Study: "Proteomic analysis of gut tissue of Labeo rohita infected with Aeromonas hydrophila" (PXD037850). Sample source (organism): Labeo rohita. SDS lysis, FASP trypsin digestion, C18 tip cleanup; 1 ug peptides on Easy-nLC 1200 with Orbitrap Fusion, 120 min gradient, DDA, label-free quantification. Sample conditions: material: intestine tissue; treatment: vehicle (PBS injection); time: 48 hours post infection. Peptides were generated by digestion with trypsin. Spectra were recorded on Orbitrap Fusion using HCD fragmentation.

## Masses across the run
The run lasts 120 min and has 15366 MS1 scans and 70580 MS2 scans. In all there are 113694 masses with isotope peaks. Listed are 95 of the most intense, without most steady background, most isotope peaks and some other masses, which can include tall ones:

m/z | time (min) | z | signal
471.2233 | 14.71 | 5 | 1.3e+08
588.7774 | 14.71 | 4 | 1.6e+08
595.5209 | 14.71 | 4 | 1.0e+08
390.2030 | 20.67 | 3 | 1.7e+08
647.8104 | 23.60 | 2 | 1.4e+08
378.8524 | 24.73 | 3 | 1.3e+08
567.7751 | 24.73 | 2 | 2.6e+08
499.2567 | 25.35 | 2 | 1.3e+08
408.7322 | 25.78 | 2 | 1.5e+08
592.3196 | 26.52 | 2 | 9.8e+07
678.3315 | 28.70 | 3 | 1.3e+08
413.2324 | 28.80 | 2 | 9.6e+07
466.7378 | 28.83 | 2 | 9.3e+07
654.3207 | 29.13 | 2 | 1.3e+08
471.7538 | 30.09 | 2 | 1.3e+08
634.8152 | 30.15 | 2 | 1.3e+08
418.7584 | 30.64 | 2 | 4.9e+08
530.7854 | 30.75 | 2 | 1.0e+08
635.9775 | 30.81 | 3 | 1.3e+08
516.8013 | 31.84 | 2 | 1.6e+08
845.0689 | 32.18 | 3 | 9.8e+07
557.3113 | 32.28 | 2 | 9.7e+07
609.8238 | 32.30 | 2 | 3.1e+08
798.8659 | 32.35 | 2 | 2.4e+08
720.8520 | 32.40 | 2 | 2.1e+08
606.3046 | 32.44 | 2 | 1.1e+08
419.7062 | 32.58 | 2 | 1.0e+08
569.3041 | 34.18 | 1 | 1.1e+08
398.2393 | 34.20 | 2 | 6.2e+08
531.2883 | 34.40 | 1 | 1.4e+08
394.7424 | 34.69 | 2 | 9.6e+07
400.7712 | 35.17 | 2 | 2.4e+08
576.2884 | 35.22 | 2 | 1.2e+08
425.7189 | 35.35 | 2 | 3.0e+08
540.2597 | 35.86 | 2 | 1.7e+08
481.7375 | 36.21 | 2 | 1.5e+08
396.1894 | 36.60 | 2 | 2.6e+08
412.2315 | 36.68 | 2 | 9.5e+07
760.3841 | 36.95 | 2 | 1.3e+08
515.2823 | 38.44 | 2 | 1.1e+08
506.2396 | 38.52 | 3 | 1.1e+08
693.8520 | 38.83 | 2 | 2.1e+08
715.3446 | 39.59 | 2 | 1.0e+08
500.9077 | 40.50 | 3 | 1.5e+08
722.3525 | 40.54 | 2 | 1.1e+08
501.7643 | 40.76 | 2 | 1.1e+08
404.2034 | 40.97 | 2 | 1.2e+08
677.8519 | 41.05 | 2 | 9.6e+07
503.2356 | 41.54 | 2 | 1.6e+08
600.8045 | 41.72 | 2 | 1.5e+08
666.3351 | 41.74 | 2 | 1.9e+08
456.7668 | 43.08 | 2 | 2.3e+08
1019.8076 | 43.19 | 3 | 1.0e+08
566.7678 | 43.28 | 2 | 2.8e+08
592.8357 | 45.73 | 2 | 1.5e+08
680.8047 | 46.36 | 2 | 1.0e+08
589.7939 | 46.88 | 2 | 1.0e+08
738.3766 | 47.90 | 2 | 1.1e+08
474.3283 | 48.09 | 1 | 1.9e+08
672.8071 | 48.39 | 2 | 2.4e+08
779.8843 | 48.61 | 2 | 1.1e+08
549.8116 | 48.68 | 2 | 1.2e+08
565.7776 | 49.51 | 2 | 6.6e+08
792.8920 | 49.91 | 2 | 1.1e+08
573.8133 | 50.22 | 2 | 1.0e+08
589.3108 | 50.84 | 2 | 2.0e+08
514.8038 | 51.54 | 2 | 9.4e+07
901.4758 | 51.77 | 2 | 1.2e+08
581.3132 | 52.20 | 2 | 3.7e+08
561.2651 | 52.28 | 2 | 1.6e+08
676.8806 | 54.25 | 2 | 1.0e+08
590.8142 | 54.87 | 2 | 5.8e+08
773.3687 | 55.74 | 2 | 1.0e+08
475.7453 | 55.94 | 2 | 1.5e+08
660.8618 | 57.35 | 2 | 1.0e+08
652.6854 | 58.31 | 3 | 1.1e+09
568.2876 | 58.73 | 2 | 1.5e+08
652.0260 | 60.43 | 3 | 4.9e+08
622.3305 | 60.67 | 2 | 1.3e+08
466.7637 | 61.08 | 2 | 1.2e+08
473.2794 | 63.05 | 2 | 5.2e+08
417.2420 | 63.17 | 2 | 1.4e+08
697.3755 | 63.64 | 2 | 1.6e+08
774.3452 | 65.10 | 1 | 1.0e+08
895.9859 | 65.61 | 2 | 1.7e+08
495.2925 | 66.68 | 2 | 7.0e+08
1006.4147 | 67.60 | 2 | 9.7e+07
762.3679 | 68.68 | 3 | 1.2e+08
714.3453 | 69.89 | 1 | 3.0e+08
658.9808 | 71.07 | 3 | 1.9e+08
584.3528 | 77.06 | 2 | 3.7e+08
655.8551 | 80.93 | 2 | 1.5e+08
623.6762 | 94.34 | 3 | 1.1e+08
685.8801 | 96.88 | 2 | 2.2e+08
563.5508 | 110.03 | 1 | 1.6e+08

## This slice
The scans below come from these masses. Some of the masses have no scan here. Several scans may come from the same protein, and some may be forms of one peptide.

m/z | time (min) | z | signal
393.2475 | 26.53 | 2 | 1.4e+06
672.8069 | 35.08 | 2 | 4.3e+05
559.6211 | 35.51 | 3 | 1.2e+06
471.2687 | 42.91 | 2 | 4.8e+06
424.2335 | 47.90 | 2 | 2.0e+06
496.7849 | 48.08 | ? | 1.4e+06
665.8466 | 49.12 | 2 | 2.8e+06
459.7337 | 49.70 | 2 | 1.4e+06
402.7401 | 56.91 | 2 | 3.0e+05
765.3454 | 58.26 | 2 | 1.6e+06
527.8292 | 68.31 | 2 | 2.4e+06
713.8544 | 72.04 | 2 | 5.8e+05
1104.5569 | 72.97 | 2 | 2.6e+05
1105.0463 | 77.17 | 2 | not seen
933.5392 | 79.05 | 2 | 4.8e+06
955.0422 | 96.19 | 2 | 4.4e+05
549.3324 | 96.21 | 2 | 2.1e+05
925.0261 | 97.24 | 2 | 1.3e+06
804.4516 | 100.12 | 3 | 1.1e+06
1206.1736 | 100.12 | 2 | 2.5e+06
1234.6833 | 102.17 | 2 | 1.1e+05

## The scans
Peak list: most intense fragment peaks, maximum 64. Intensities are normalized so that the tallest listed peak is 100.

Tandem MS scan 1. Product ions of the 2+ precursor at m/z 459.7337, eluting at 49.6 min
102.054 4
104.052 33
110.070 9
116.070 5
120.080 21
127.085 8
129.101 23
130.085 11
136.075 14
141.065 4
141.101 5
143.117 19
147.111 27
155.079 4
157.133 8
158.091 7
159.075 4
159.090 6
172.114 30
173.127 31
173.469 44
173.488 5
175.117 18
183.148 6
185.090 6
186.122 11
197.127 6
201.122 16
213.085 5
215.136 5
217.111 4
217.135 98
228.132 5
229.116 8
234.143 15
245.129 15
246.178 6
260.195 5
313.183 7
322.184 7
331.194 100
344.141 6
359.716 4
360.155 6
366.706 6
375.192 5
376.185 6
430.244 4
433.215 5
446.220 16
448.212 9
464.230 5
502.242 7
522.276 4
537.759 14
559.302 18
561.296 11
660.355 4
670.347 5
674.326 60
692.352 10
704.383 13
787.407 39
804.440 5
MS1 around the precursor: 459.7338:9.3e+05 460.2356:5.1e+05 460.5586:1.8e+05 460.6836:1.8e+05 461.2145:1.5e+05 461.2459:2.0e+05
Top candidate: MLDIDPSK (0.99)
Protein: acetyl-CoA C-acetyltransferase (ROHU_007598, A0A498MP51)
Ions assigned: y1 147.111, y2 234.143, y3 331.194, y4 446.220, y5 559.302, y6 674.326, y7 787.407, b2 245.129, b3 360.155, y1-H2O 129.101, y1-NH3 130.085, y3-H2O 313.183, a2 217.135, internal PS 185.090, internal LD-CO 201.122, internal DP 213.085, internal LD 229.116, internal DID 344.141, imm(M) 104.052

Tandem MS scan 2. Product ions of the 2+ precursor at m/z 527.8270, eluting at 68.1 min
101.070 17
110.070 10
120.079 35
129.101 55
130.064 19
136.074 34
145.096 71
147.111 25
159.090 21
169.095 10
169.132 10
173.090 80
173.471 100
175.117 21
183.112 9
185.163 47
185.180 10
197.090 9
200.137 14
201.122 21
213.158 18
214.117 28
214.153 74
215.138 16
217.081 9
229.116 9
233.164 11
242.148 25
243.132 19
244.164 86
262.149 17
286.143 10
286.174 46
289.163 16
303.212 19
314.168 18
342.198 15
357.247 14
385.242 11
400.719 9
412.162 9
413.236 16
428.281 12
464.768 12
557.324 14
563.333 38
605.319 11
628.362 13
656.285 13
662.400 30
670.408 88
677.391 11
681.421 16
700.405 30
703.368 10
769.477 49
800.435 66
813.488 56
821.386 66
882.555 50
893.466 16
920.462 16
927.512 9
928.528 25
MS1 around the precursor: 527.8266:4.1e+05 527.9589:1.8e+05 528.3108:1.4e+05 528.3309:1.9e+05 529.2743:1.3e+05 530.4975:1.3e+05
Top candidate: TALVLEALPK (0.99)
Protein: Flotillin (H4Q32_002703, A0ABQ8MQH8)
Ions assigned: y1 147.111, y2 244.164, y3 357.247, y4 428.281, y5 557.324, y6 670.408, y7 769.477, y8 882.555, b2 173.090, b3 286.174, b4 385.242, y1-H2O 129.101, a2 145.096, internal LEA 314.168, internal VLE 342.198, internal VLEA 413.236

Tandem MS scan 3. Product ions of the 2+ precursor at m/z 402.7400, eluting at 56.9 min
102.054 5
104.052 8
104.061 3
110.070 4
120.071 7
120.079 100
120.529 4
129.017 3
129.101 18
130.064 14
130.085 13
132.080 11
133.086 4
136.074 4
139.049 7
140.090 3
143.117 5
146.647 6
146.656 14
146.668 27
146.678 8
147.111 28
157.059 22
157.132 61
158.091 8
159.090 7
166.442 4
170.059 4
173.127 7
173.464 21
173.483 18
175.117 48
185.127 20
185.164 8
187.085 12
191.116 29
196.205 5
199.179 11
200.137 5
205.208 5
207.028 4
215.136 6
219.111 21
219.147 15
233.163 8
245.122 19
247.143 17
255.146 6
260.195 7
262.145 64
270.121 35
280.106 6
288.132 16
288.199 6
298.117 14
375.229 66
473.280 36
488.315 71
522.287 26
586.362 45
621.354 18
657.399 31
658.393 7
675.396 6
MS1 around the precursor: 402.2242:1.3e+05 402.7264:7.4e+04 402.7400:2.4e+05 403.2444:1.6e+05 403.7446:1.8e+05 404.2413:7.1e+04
Top candidate: FALANLR (0.80)
Protein: Cytochrome P450 2K6 (H4Q32_023808, A0ABQ8L405), if the peptide is right
Ions assigned: y1 175.117, y2 288.199, y4 473.280, y5 586.362, y6 657.399, b2 219.111, y1-NH3 158.091, a2 191.116, imm(F) 120.079

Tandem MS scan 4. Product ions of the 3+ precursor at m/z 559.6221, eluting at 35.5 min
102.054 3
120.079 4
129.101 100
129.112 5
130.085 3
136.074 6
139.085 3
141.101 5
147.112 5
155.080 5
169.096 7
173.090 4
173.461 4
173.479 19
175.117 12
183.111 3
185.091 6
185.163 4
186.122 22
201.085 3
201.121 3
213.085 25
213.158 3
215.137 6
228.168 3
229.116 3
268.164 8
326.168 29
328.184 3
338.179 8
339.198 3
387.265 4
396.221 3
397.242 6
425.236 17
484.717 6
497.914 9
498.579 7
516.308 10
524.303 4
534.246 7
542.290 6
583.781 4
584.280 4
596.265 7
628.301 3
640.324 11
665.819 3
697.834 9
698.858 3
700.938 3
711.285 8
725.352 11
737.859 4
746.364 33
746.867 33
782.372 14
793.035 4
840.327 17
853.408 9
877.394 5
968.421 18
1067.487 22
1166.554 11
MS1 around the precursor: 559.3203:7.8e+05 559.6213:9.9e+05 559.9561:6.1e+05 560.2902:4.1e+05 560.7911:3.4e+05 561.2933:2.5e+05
Top candidate: GKPDIVVKEDEEYR (0.99)
Protein: acetyl-CoA C-acetyltransferase (ROHU_007598, A0A498MP51)
Ions assigned: y1 175.117, y2 338.179, y4 596.265, y5 711.285, y6 840.327, y7 968.421, y7++ 484.717, y8 1067.487, y8++ 534.246, y9 1166.554, y9++ 583.781, y10++ 640.324, y11++ 697.834, y12++ 746.364, y12+++ 497.914, b2 186.122, b2-NH3 169.096, internal PDI 326.168, internal DIV 328.184, internal PDIV 425.236, internal PDIVV 524.303, imm(E) 102.054, imm(R) 129.112, imm(Y) 136.074, y9++ iso1 584.280, y12++ iso1 746.867

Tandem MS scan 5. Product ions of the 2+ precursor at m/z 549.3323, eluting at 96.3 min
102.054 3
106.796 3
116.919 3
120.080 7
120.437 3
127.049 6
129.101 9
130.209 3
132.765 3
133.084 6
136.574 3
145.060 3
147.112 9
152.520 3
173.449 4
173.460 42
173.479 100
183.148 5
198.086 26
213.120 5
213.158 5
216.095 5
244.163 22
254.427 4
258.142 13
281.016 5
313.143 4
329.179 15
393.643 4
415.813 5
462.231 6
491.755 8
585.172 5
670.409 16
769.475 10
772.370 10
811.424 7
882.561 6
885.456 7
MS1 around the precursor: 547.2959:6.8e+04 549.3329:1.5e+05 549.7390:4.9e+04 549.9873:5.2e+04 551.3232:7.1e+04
Compared with scan 2, this peptide measures about 43.01 Da heavier. Shared peaks include scan 2's y1, y2, y6, y7 and y8. Shifted by that mass: scan 2's b2 to 216.095, b3 to 329.179.
Top candidate: [+43.0058]-TALVLEALPK (0.85)
Protein: Flotillin (H4Q32_002703, A0ABQ8MQH8)
Ions assigned: y1 147.112, y2 244.163, y6 670.409, y7 769.475, y8 882.561, b1 145.060, b2 216.095, b3 329.179, y1-H2O 129.101, b2-H2O 198.086, imm(E) 102.054

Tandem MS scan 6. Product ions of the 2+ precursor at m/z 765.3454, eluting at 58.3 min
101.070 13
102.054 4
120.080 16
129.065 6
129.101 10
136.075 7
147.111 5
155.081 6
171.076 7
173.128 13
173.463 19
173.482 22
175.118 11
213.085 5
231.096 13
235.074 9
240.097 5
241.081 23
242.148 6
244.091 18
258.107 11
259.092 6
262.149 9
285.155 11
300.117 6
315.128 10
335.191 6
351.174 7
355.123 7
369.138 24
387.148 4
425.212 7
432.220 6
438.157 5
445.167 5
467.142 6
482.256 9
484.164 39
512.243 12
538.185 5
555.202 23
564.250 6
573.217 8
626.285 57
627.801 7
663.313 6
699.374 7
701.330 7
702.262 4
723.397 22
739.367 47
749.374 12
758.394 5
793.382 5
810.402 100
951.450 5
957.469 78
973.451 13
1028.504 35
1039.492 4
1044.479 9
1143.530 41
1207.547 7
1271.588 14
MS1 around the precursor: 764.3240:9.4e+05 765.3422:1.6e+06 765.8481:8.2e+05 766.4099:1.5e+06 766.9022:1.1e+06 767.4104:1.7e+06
Top candidate: EEQDAFAINSYSR (0.99)
Protein: acetyl-CoA C-acetyltransferase (ROHU_007598, A0A498MP51)
Ions assigned: y1 175.118, y2 262.149, y3 425.212, y4 512.243, y5 626.285, y6 739.367, y7 810.402, y8 957.469, y9 1028.504, y10 1143.530, y11 1271.588, b2 259.092, b3 387.148, b5 573.217, y7-NH3 793.382, b2-H2O 241.081, b3-H2O 369.138, b4-H2O 484.164, b5-H2O 555.202, b6-H2O 702.262, a1 102.054, a2 231.096, internal EQ-H2O 240.097, internal QD 244.091, internal EQ 258.107, internal QDA 315.128, imm(Q) 101.070, imm(F) 120.080, imm(Y) 136.075

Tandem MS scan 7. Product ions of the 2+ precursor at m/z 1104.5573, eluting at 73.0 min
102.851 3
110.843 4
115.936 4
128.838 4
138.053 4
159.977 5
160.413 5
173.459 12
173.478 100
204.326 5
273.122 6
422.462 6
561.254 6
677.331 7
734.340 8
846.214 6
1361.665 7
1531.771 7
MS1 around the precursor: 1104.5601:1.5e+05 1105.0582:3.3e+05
Top candidate: SGQYGLAGIC[+57.0215]NGGGGASSILIQK (0.60)
Protein: acetyl-CoA C-acetyltransferase (ROHU_007598, A0A498MP51), if the peptide is right
Ions assigned: y14 1361.665, y16 1531.771, b3 273.122, b7 677.331, b8 734.340

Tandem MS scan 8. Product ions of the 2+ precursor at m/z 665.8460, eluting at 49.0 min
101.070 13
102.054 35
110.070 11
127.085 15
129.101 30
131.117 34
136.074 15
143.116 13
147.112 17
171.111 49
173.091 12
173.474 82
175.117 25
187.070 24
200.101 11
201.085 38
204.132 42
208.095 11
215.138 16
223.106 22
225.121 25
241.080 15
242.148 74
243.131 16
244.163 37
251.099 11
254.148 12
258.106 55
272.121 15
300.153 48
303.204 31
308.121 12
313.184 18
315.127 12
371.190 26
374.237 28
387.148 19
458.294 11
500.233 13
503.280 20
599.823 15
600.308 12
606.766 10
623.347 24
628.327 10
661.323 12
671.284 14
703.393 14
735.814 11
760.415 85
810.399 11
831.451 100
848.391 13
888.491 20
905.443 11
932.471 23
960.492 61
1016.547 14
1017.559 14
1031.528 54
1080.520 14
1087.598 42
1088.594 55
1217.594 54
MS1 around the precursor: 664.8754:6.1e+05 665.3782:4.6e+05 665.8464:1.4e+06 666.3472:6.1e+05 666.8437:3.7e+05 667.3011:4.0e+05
Top candidate: IGEAEAGSIEAVGK (0.99)
Protein: Flotillin (H4Q32_002703, A0ABQ8MQH8)
Ions assigned: y1 147.112, y2 204.132, y3 303.204, y4 374.237, y5 503.280, y7 703.393, y8 760.415, y9 831.451, y10 960.492, y11 1031.528, y13 1217.594, b2 171.111, b3 300.153, b4 371.190, b5 500.233, y1-H2O 129.101, b9-H2O 810.399, a2 143.116, internal GEA 258.106, internal AEA 272.121, internal GEAE 387.148, imm(E) 102.054

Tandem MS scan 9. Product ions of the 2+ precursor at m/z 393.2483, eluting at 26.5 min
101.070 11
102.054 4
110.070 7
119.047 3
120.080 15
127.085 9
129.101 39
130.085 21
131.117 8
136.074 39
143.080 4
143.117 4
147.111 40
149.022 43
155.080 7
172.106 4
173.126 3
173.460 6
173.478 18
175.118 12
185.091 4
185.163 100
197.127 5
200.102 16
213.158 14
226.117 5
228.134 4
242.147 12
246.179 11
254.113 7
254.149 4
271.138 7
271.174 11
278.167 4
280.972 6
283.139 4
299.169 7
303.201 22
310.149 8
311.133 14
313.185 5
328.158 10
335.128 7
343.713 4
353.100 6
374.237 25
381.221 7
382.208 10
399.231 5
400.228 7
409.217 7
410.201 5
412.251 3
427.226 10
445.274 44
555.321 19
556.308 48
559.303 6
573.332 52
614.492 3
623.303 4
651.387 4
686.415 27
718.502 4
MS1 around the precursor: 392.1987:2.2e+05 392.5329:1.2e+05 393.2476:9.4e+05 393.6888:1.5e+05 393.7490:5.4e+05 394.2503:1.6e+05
Top candidate: VLQAAGVK (0.99)
Protein: acetyl-CoA C-acetyltransferase (ROHU_007598, A0A498MP51)
Ions assigned: y1 147.111, y2 246.179, y3 303.201, y4 374.237, y5 445.274, y6 573.332, y7 686.415, y7++ 343.713, b2 213.158, b4 412.251, y1-H2O 129.101, y1-NH3 130.085, y6-NH3 556.308, a2 185.163, internal AA 143.080, internal QA-CO 172.106, internal QA 200.102, internal AGV 228.134, internal LQ 242.147, internal QAA 271.138, internal AAGV 299.169, internal LQA 313.185, internal QAAG 328.158, imm(Q) 101.070

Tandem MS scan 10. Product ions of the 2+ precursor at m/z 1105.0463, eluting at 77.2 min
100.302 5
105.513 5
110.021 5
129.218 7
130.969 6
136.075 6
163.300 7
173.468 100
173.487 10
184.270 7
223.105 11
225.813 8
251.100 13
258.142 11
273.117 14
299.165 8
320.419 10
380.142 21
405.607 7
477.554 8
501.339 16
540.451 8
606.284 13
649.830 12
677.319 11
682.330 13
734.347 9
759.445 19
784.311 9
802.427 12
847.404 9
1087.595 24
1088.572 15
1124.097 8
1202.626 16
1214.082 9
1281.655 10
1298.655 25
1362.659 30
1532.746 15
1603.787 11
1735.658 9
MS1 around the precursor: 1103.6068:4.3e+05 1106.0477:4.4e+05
Top candidate: SGQYGLAGIC[+57.0215]N[+0.9840]GGGGASSILIQK (0.85)
Protein: acetyl-CoA C-acetyltransferase (ROHU_007598, A0A498MP51)
Ions assigned: y4 501.339, y12 1087.595, y13 1202.626, y14 1362.659, y16 1532.746, y17 1603.787, b3 273.117, b6 606.284, b7 677.319, b8 734.347, y2-NH3 258.142, imm(Y) 136.075

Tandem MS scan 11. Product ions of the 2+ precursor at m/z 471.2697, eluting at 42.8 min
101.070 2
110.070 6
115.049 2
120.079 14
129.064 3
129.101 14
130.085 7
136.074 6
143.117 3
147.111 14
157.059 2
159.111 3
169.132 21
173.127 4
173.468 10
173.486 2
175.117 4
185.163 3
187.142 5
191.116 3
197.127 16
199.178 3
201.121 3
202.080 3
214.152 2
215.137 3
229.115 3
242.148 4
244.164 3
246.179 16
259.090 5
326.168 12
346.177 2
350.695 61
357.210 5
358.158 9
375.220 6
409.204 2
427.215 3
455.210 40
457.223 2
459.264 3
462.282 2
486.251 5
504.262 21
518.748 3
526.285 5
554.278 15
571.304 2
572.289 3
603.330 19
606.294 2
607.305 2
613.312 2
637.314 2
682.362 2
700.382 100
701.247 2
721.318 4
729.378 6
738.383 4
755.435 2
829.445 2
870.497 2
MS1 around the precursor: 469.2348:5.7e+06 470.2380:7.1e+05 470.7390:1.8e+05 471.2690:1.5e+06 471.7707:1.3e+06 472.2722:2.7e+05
Top candidate: AGIPVEEVK (0.99)
Protein: acetyl-CoA C-acetyltransferase (ROHU_007598, A0A498MP51)
Ions assigned: y1 147.111, y2 246.179, y3 375.220, y4 504.262, y5 603.330, y6 700.382, y6++ 350.695, b2 129.064, b3 242.148, y1-H2O 129.101, y1-NH3 130.085, y3-H2O 357.210, y4-H2O 486.251, a2 101.070, a3 214.152, internal PV-CO 169.132, internal PV 197.127, internal VE-CO 201.121, internal VE 229.115, internal EE 259.090, internal PVE 326.168, internal VEE 358.158, internal PVEE 455.210, internal VEEV 457.223, internal PVEEV 554.278

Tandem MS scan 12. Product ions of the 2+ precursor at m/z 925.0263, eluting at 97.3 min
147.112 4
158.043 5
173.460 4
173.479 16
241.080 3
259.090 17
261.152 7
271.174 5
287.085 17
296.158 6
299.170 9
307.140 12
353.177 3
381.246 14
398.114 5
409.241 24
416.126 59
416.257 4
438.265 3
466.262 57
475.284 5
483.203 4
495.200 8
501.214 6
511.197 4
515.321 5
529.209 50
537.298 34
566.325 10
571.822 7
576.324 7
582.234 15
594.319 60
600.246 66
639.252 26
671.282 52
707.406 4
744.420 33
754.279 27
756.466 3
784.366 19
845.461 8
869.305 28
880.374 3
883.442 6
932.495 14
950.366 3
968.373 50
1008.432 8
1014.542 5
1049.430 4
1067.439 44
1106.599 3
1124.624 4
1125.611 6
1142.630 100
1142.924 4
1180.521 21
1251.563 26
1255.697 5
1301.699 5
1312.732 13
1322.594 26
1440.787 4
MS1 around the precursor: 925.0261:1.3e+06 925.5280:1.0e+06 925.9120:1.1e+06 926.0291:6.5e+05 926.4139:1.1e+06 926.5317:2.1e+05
Top candidate: [-17.0265]-QALLGAGLPLSTPATTINK (0.99)
Protein: acetyl-CoA C-acetyltransferase (ROHU_007598, A0A498MP51)
Ions assigned: y1 147.112, y2 261.152, y4 475.284, y5 576.324, y7 744.420, y8 845.461, y9 932.495, y11 1142.630, y11++ 571.822, y13 1312.732, y15 1440.787, b3 296.158, b4 409.241, b5 466.262, b6 537.298, b7 594.319, b8 707.406, y11-H2O 1124.624, y11-NH3 1125.611, b14-H2O 1255.697, a4 381.246, a5 438.265, a7 566.325, internal LGAG 299.170

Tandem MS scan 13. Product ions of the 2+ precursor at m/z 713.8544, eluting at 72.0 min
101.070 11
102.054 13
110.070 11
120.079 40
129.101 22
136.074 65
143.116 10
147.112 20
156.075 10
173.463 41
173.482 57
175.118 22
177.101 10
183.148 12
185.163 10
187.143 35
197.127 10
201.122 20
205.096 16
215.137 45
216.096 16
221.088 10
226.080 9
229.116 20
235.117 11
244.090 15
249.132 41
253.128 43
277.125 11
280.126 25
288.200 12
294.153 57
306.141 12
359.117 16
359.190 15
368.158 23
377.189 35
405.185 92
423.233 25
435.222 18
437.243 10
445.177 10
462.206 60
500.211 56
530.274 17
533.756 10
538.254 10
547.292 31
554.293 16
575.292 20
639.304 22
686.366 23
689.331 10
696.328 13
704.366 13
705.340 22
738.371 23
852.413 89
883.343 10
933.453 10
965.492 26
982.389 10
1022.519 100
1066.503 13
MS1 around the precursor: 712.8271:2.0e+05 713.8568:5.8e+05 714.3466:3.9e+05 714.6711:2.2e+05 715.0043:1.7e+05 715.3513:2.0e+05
Top candidate: TLSC[+57.0215]LNGSKSMTK (0.90)
Protein: Zinc finger BED domain-containing 1-like protein (ROHU_007968, A0A498MDG9)
Ions assigned: y1 147.112, y7 738.371, y8 852.413, y9 965.492, b2 215.137, b4 462.206, b5 575.292, b6 689.331, y1-H2O 129.101, b2-H2O 197.127, a2 187.143, prec-NH3++ 705.340

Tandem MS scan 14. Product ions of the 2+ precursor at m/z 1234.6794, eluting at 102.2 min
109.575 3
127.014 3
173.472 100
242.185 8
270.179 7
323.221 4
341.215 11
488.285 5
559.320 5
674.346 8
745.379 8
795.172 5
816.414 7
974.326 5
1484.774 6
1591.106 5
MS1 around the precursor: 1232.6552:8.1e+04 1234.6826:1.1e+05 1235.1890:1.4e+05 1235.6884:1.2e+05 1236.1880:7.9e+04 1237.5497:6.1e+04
Top candidate: [+57.0215]-IVAFADAAVAPIDFPIAPAFAVPK (0.40)
Protein: acetyl-CoA C-acetyltransferase (ROHU_007598, A0A498MP51), if the peptide is right
Ions assigned: b2 270.179, b3 341.215, b4 488.285, b5 559.320, b6 674.346, b7 745.379, b8 816.414, a2 242.185

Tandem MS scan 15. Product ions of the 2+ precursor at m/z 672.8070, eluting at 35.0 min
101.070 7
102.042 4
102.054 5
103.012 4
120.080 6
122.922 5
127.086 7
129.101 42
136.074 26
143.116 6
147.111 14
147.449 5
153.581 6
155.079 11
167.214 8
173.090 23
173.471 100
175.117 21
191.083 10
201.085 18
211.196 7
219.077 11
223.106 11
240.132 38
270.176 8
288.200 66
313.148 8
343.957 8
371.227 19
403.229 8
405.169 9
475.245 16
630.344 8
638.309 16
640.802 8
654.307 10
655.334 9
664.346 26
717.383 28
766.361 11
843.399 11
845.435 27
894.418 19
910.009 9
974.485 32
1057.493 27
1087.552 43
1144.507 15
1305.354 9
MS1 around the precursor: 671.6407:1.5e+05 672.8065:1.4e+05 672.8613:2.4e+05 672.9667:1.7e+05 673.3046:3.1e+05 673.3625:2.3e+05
Top candidate: AESYQQYGEAAK (0.99)
Protein: Flotillin (H4Q32_002703, A0ABQ8MQH8)
Ions assigned: y1 147.111, y5 475.245, y6 638.309, y7 766.361, y8 894.418, y9 1057.493, y10 1144.507, b2 201.085, y1-H2O 129.101, a2 173.090, imm(Q) 101.070, imm(E) 102.054, imm(Y) 136.074
Further peaks fit a co-eluting peptide: EKLEQSQVDLR, charge 2, m/z 672.86; its peaks: y1 175.117, y2 288.200, b3 371.227, y5 630.344, y6 717.383, y7 845.435

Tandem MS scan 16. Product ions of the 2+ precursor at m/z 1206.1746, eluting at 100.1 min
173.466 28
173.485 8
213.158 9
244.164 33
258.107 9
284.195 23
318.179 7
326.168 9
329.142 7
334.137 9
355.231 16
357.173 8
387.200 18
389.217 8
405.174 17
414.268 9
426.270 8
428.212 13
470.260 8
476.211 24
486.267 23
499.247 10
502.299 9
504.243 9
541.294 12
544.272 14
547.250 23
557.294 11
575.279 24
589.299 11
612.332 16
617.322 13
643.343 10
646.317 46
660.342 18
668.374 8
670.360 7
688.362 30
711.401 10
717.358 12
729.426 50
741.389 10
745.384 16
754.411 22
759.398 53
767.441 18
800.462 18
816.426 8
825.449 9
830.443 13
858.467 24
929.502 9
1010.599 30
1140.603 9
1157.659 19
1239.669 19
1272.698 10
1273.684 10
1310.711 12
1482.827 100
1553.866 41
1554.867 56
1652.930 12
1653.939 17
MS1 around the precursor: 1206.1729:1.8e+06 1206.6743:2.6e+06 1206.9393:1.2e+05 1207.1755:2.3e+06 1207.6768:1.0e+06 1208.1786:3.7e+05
Top candidate: IVAFADAAVAPIDFPIAPAFAVPK (0.98)
Protein: acetyl-CoA C-acetyltransferase (ROHU_007598, A0A498MP51)
Ions assigned: y2 244.164, y4 414.268, y7 729.426, y8 800.462, y10 1010.599, y11 1157.659, y12 1272.698, y14 1482.827, y15 1553.866, y16 1652.930, b2 213.158, b3 284.195, b5 502.299, b6 617.322, b7 688.362, b8 759.398, b9 858.467, b10 929.502, b8-H2O 741.389, internal ADA 258.107, internal VAF 318.179, internal PID 326.168, internal ADAA 329.142, internal FAD 334.137, internal DAAV 357.173, internal APAF 387.200, internal VAFA 389.217, internal AFAD 405.174, internal PAFAV 486.267, y15 iso1 1554.867, y16 iso1 1653.939

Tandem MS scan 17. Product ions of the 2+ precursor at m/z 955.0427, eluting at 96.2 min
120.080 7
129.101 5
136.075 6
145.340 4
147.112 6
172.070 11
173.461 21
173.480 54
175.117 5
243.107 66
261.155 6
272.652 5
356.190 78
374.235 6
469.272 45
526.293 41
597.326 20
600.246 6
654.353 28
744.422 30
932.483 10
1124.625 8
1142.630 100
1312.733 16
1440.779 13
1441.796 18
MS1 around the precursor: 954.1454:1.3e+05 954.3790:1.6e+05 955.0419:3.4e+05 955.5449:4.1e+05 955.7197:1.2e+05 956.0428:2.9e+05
Compared with scan 12, the neutral mass is about 60.03 Da heavier. Shared peaks include that scan's y1, y2, y7, y11, y13 and y15. Shifted by that mass: scan 12's b3 to 356.190, b4 to 469.272, b5 to 526.293, b6 to 597.326, b7 to 654.353.
Top candidate: [+43.0058]-QALLGAGLPLSTPATTINK (0.90)
Protein: acetyl-CoA C-acetyltransferase (ROHU_007598, A0A498MP51)
Ions assigned: y1 147.112, y2 261.155, y3 374.235, y7 744.422, y11 1142.630, y13 1312.733, y15 1440.779, b1 172.070, b2 243.107, b3 356.190, b4 469.272, b5 526.293, b6 597.326, b7 654.353, y1-H2O 129.101, y11-H2O 1124.625

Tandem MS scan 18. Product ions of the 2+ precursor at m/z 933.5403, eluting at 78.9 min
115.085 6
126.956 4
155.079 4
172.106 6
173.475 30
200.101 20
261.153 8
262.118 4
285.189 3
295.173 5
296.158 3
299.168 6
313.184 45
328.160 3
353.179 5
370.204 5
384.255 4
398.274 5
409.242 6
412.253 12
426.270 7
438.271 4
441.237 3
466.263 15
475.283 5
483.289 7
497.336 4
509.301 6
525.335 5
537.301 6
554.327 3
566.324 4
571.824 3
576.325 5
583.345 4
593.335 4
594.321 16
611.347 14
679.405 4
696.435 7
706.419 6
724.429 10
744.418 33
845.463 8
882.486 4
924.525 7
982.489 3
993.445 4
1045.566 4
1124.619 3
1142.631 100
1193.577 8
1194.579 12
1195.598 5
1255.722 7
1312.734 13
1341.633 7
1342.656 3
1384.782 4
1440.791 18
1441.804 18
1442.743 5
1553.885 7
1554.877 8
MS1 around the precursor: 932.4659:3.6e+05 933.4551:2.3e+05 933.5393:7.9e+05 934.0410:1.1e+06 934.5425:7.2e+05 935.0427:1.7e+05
Relative to scan 12, this peptide measures about 17.03 Da heavier. Shared peaks include scan 12's y4, y5, y7, y8, y11, y11++, y13 and y15. Moved by the same mass: that scan's b3 to 313.184, b4 to 426.270, b5 to 483.289, b6 to 554.327, b7 to 611.347.
Top candidate: QALLGAGLPLSTPATTINK (0.99)
Protein: acetyl-CoA C-acetyltransferase (ROHU_007598, A0A498MP51)
Ions assigned: y2 261.153, y4 475.283, y5 576.325, y7 744.418, y8 845.463, y11 1142.631, y11++ 571.824, y12 1255.722, y13 1312.734, y15 1440.791, y16 1553.885, b2 200.101, b3 313.184, b4 426.270, b5 483.289, b6 554.327, b7 611.347, b8 724.429, y11-H2O 1124.619, b3-H2O 295.173, b3-NH3 296.158, b4-NH3 409.242, b5-NH3 466.263, b6-NH3 537.301, b7-H2O 593.335, b7-NH3 594.321, b8-H2O 706.419, a2 172.106, a3 285.189, a4 398.274, a8 696.435, prec-H2O++ 924.525, internal LGAG 299.168, y15 iso1 1441.804, y16 iso1 1554.877

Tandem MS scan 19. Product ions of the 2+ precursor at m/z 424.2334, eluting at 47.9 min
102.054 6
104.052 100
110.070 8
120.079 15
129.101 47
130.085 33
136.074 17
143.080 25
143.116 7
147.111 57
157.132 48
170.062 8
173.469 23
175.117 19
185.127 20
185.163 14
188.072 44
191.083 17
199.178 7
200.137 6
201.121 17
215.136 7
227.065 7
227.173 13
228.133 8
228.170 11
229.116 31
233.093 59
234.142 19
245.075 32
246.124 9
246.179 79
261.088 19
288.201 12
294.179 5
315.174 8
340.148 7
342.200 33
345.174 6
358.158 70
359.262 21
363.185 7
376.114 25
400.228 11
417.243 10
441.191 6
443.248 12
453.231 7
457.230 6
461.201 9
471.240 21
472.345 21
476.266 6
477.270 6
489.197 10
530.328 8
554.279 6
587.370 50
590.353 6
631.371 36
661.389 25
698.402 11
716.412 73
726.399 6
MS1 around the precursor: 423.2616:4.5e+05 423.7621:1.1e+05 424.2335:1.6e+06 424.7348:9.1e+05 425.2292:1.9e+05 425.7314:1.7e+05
Top candidate: MEDLIVK (0.99)
Protein: acetyl-CoA C-acetyltransferase (ROHU_007598, A0A498MP51)
Ions assigned: y1 147.111, y2 246.179, y3 359.262, y4 472.345, y5 587.370, y6 716.412, b2 261.088, b3 376.114, b4 489.197, y1-H2O 129.101, y1-NH3 130.085, y2-H2O 228.170, y6-H2O 698.402, a2 233.093, a4 461.201, internal LI-CO 199.178, internal DL-CO 201.121, internal ED-H2O 227.065, internal LI 227.173, internal DL 229.116, internal ED 245.075, internal EDL-H2O 340.148, internal DLI 342.200, internal EDL 358.158, internal EDLI 471.240, imm(E) 102.054, imm(M) 104.052

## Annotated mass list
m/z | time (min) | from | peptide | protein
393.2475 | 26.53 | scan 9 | VLQAAGVK | acetyl-CoA C-acetyltransferase (A0A498MP51)
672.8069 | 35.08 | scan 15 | AESYQQYGEAAK | Flotillin (A0ABQ8MQH8)
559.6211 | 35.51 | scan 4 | GKPDIVVKEDEEYR | acetyl-CoA C-acetyltransferase (A0A498MP51)
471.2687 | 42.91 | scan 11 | AGIPVEEVK | acetyl-CoA C-acetyltransferase (A0A498MP51)
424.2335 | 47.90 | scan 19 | MEDLIVK | acetyl-CoA C-acetyltransferase (A0A498MP51)
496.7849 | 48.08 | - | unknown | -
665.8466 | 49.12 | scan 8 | IGEAEAGSIEAVGK | Flotillin (A0ABQ8MQH8)
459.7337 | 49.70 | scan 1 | MLDIDPSK | acetyl-CoA C-acetyltransferase (A0A498MP51)
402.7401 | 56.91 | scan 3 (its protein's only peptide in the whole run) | FALANLR (uncertain) | Cytochrome P450 2K6 (A0ABQ8L405), if the peptide is right (rests on one peptide)
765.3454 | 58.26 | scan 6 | EEQDAFAINSYSR | acetyl-CoA C-acetyltransferase (A0A498MP51)
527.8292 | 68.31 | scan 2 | TALVLEALPK | Flotillin (A0ABQ8MQH8)
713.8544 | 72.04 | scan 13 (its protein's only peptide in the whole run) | TLSC[+57.0215]LNGSKSMTK | Zinc finger BED domain-containing 1-like protein (A0A498MDG9) (rests on one peptide)
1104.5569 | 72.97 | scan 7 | SGQYGLAGIC[+57.0215]NGGGGASSILIQK (uncertain) | acetyl-CoA C-acetyltransferase (A0A498MP51), if the peptide is right
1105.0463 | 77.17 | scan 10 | SGQYGLAGIC[+57.0215]N[+0.9840]GGGGASSILIQK | acetyl-CoA C-acetyltransferase (A0A498MP51)
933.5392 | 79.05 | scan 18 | QALLGAGLPLSTPATTINK | acetyl-CoA C-acetyltransferase (A0A498MP51)
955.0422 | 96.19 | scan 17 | [+43.0058]-QALLGAGLPLSTPATTINK | acetyl-CoA C-acetyltransferase (A0A498MP51)
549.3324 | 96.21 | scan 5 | [+43.0058]-TALVLEALPK | Flotillin (A0ABQ8MQH8)
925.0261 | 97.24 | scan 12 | [-17.0265]-QALLGAGLPLSTPATTINK | acetyl-CoA C-acetyltransferase (A0A498MP51)
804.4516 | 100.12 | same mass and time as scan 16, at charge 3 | IVAFADAAVAPIDFPIAPAFAVPK | acetyl-CoA C-acetyltransferase (A0A498MP51)
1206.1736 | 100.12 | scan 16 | IVAFADAAVAPIDFPIAPAFAVPK | acetyl-CoA C-acetyltransferase (A0A498MP51)
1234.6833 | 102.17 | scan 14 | [+57.0215]-IVAFADAAVAPIDFPIAPAFAVPK (only a guess) | acetyl-CoA C-acetyltransferase (A0A498MP51), if the peptide is right

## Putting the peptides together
- Scans 1, 4, 6, 9, 10, 11, 12, 16, 17, 18 and 19: 9 peptides of acetyl-CoA C-acetyltransferase (ROHU_007598, A0A498MP51). These scans cover residues 79-87, 106-124, 175-181, 209-221, 244-257, 312-343, 366-373 and 404-426 of its 427 residues. Scans 7 and 14 may belong here too.
- Scans 2, 5, 8 and 15: 3 peptides of Flotillin (H4Q32_002703, A0ABQ8MQH8). These scans cover residues 461-474 and 484-505 of its 567 residues.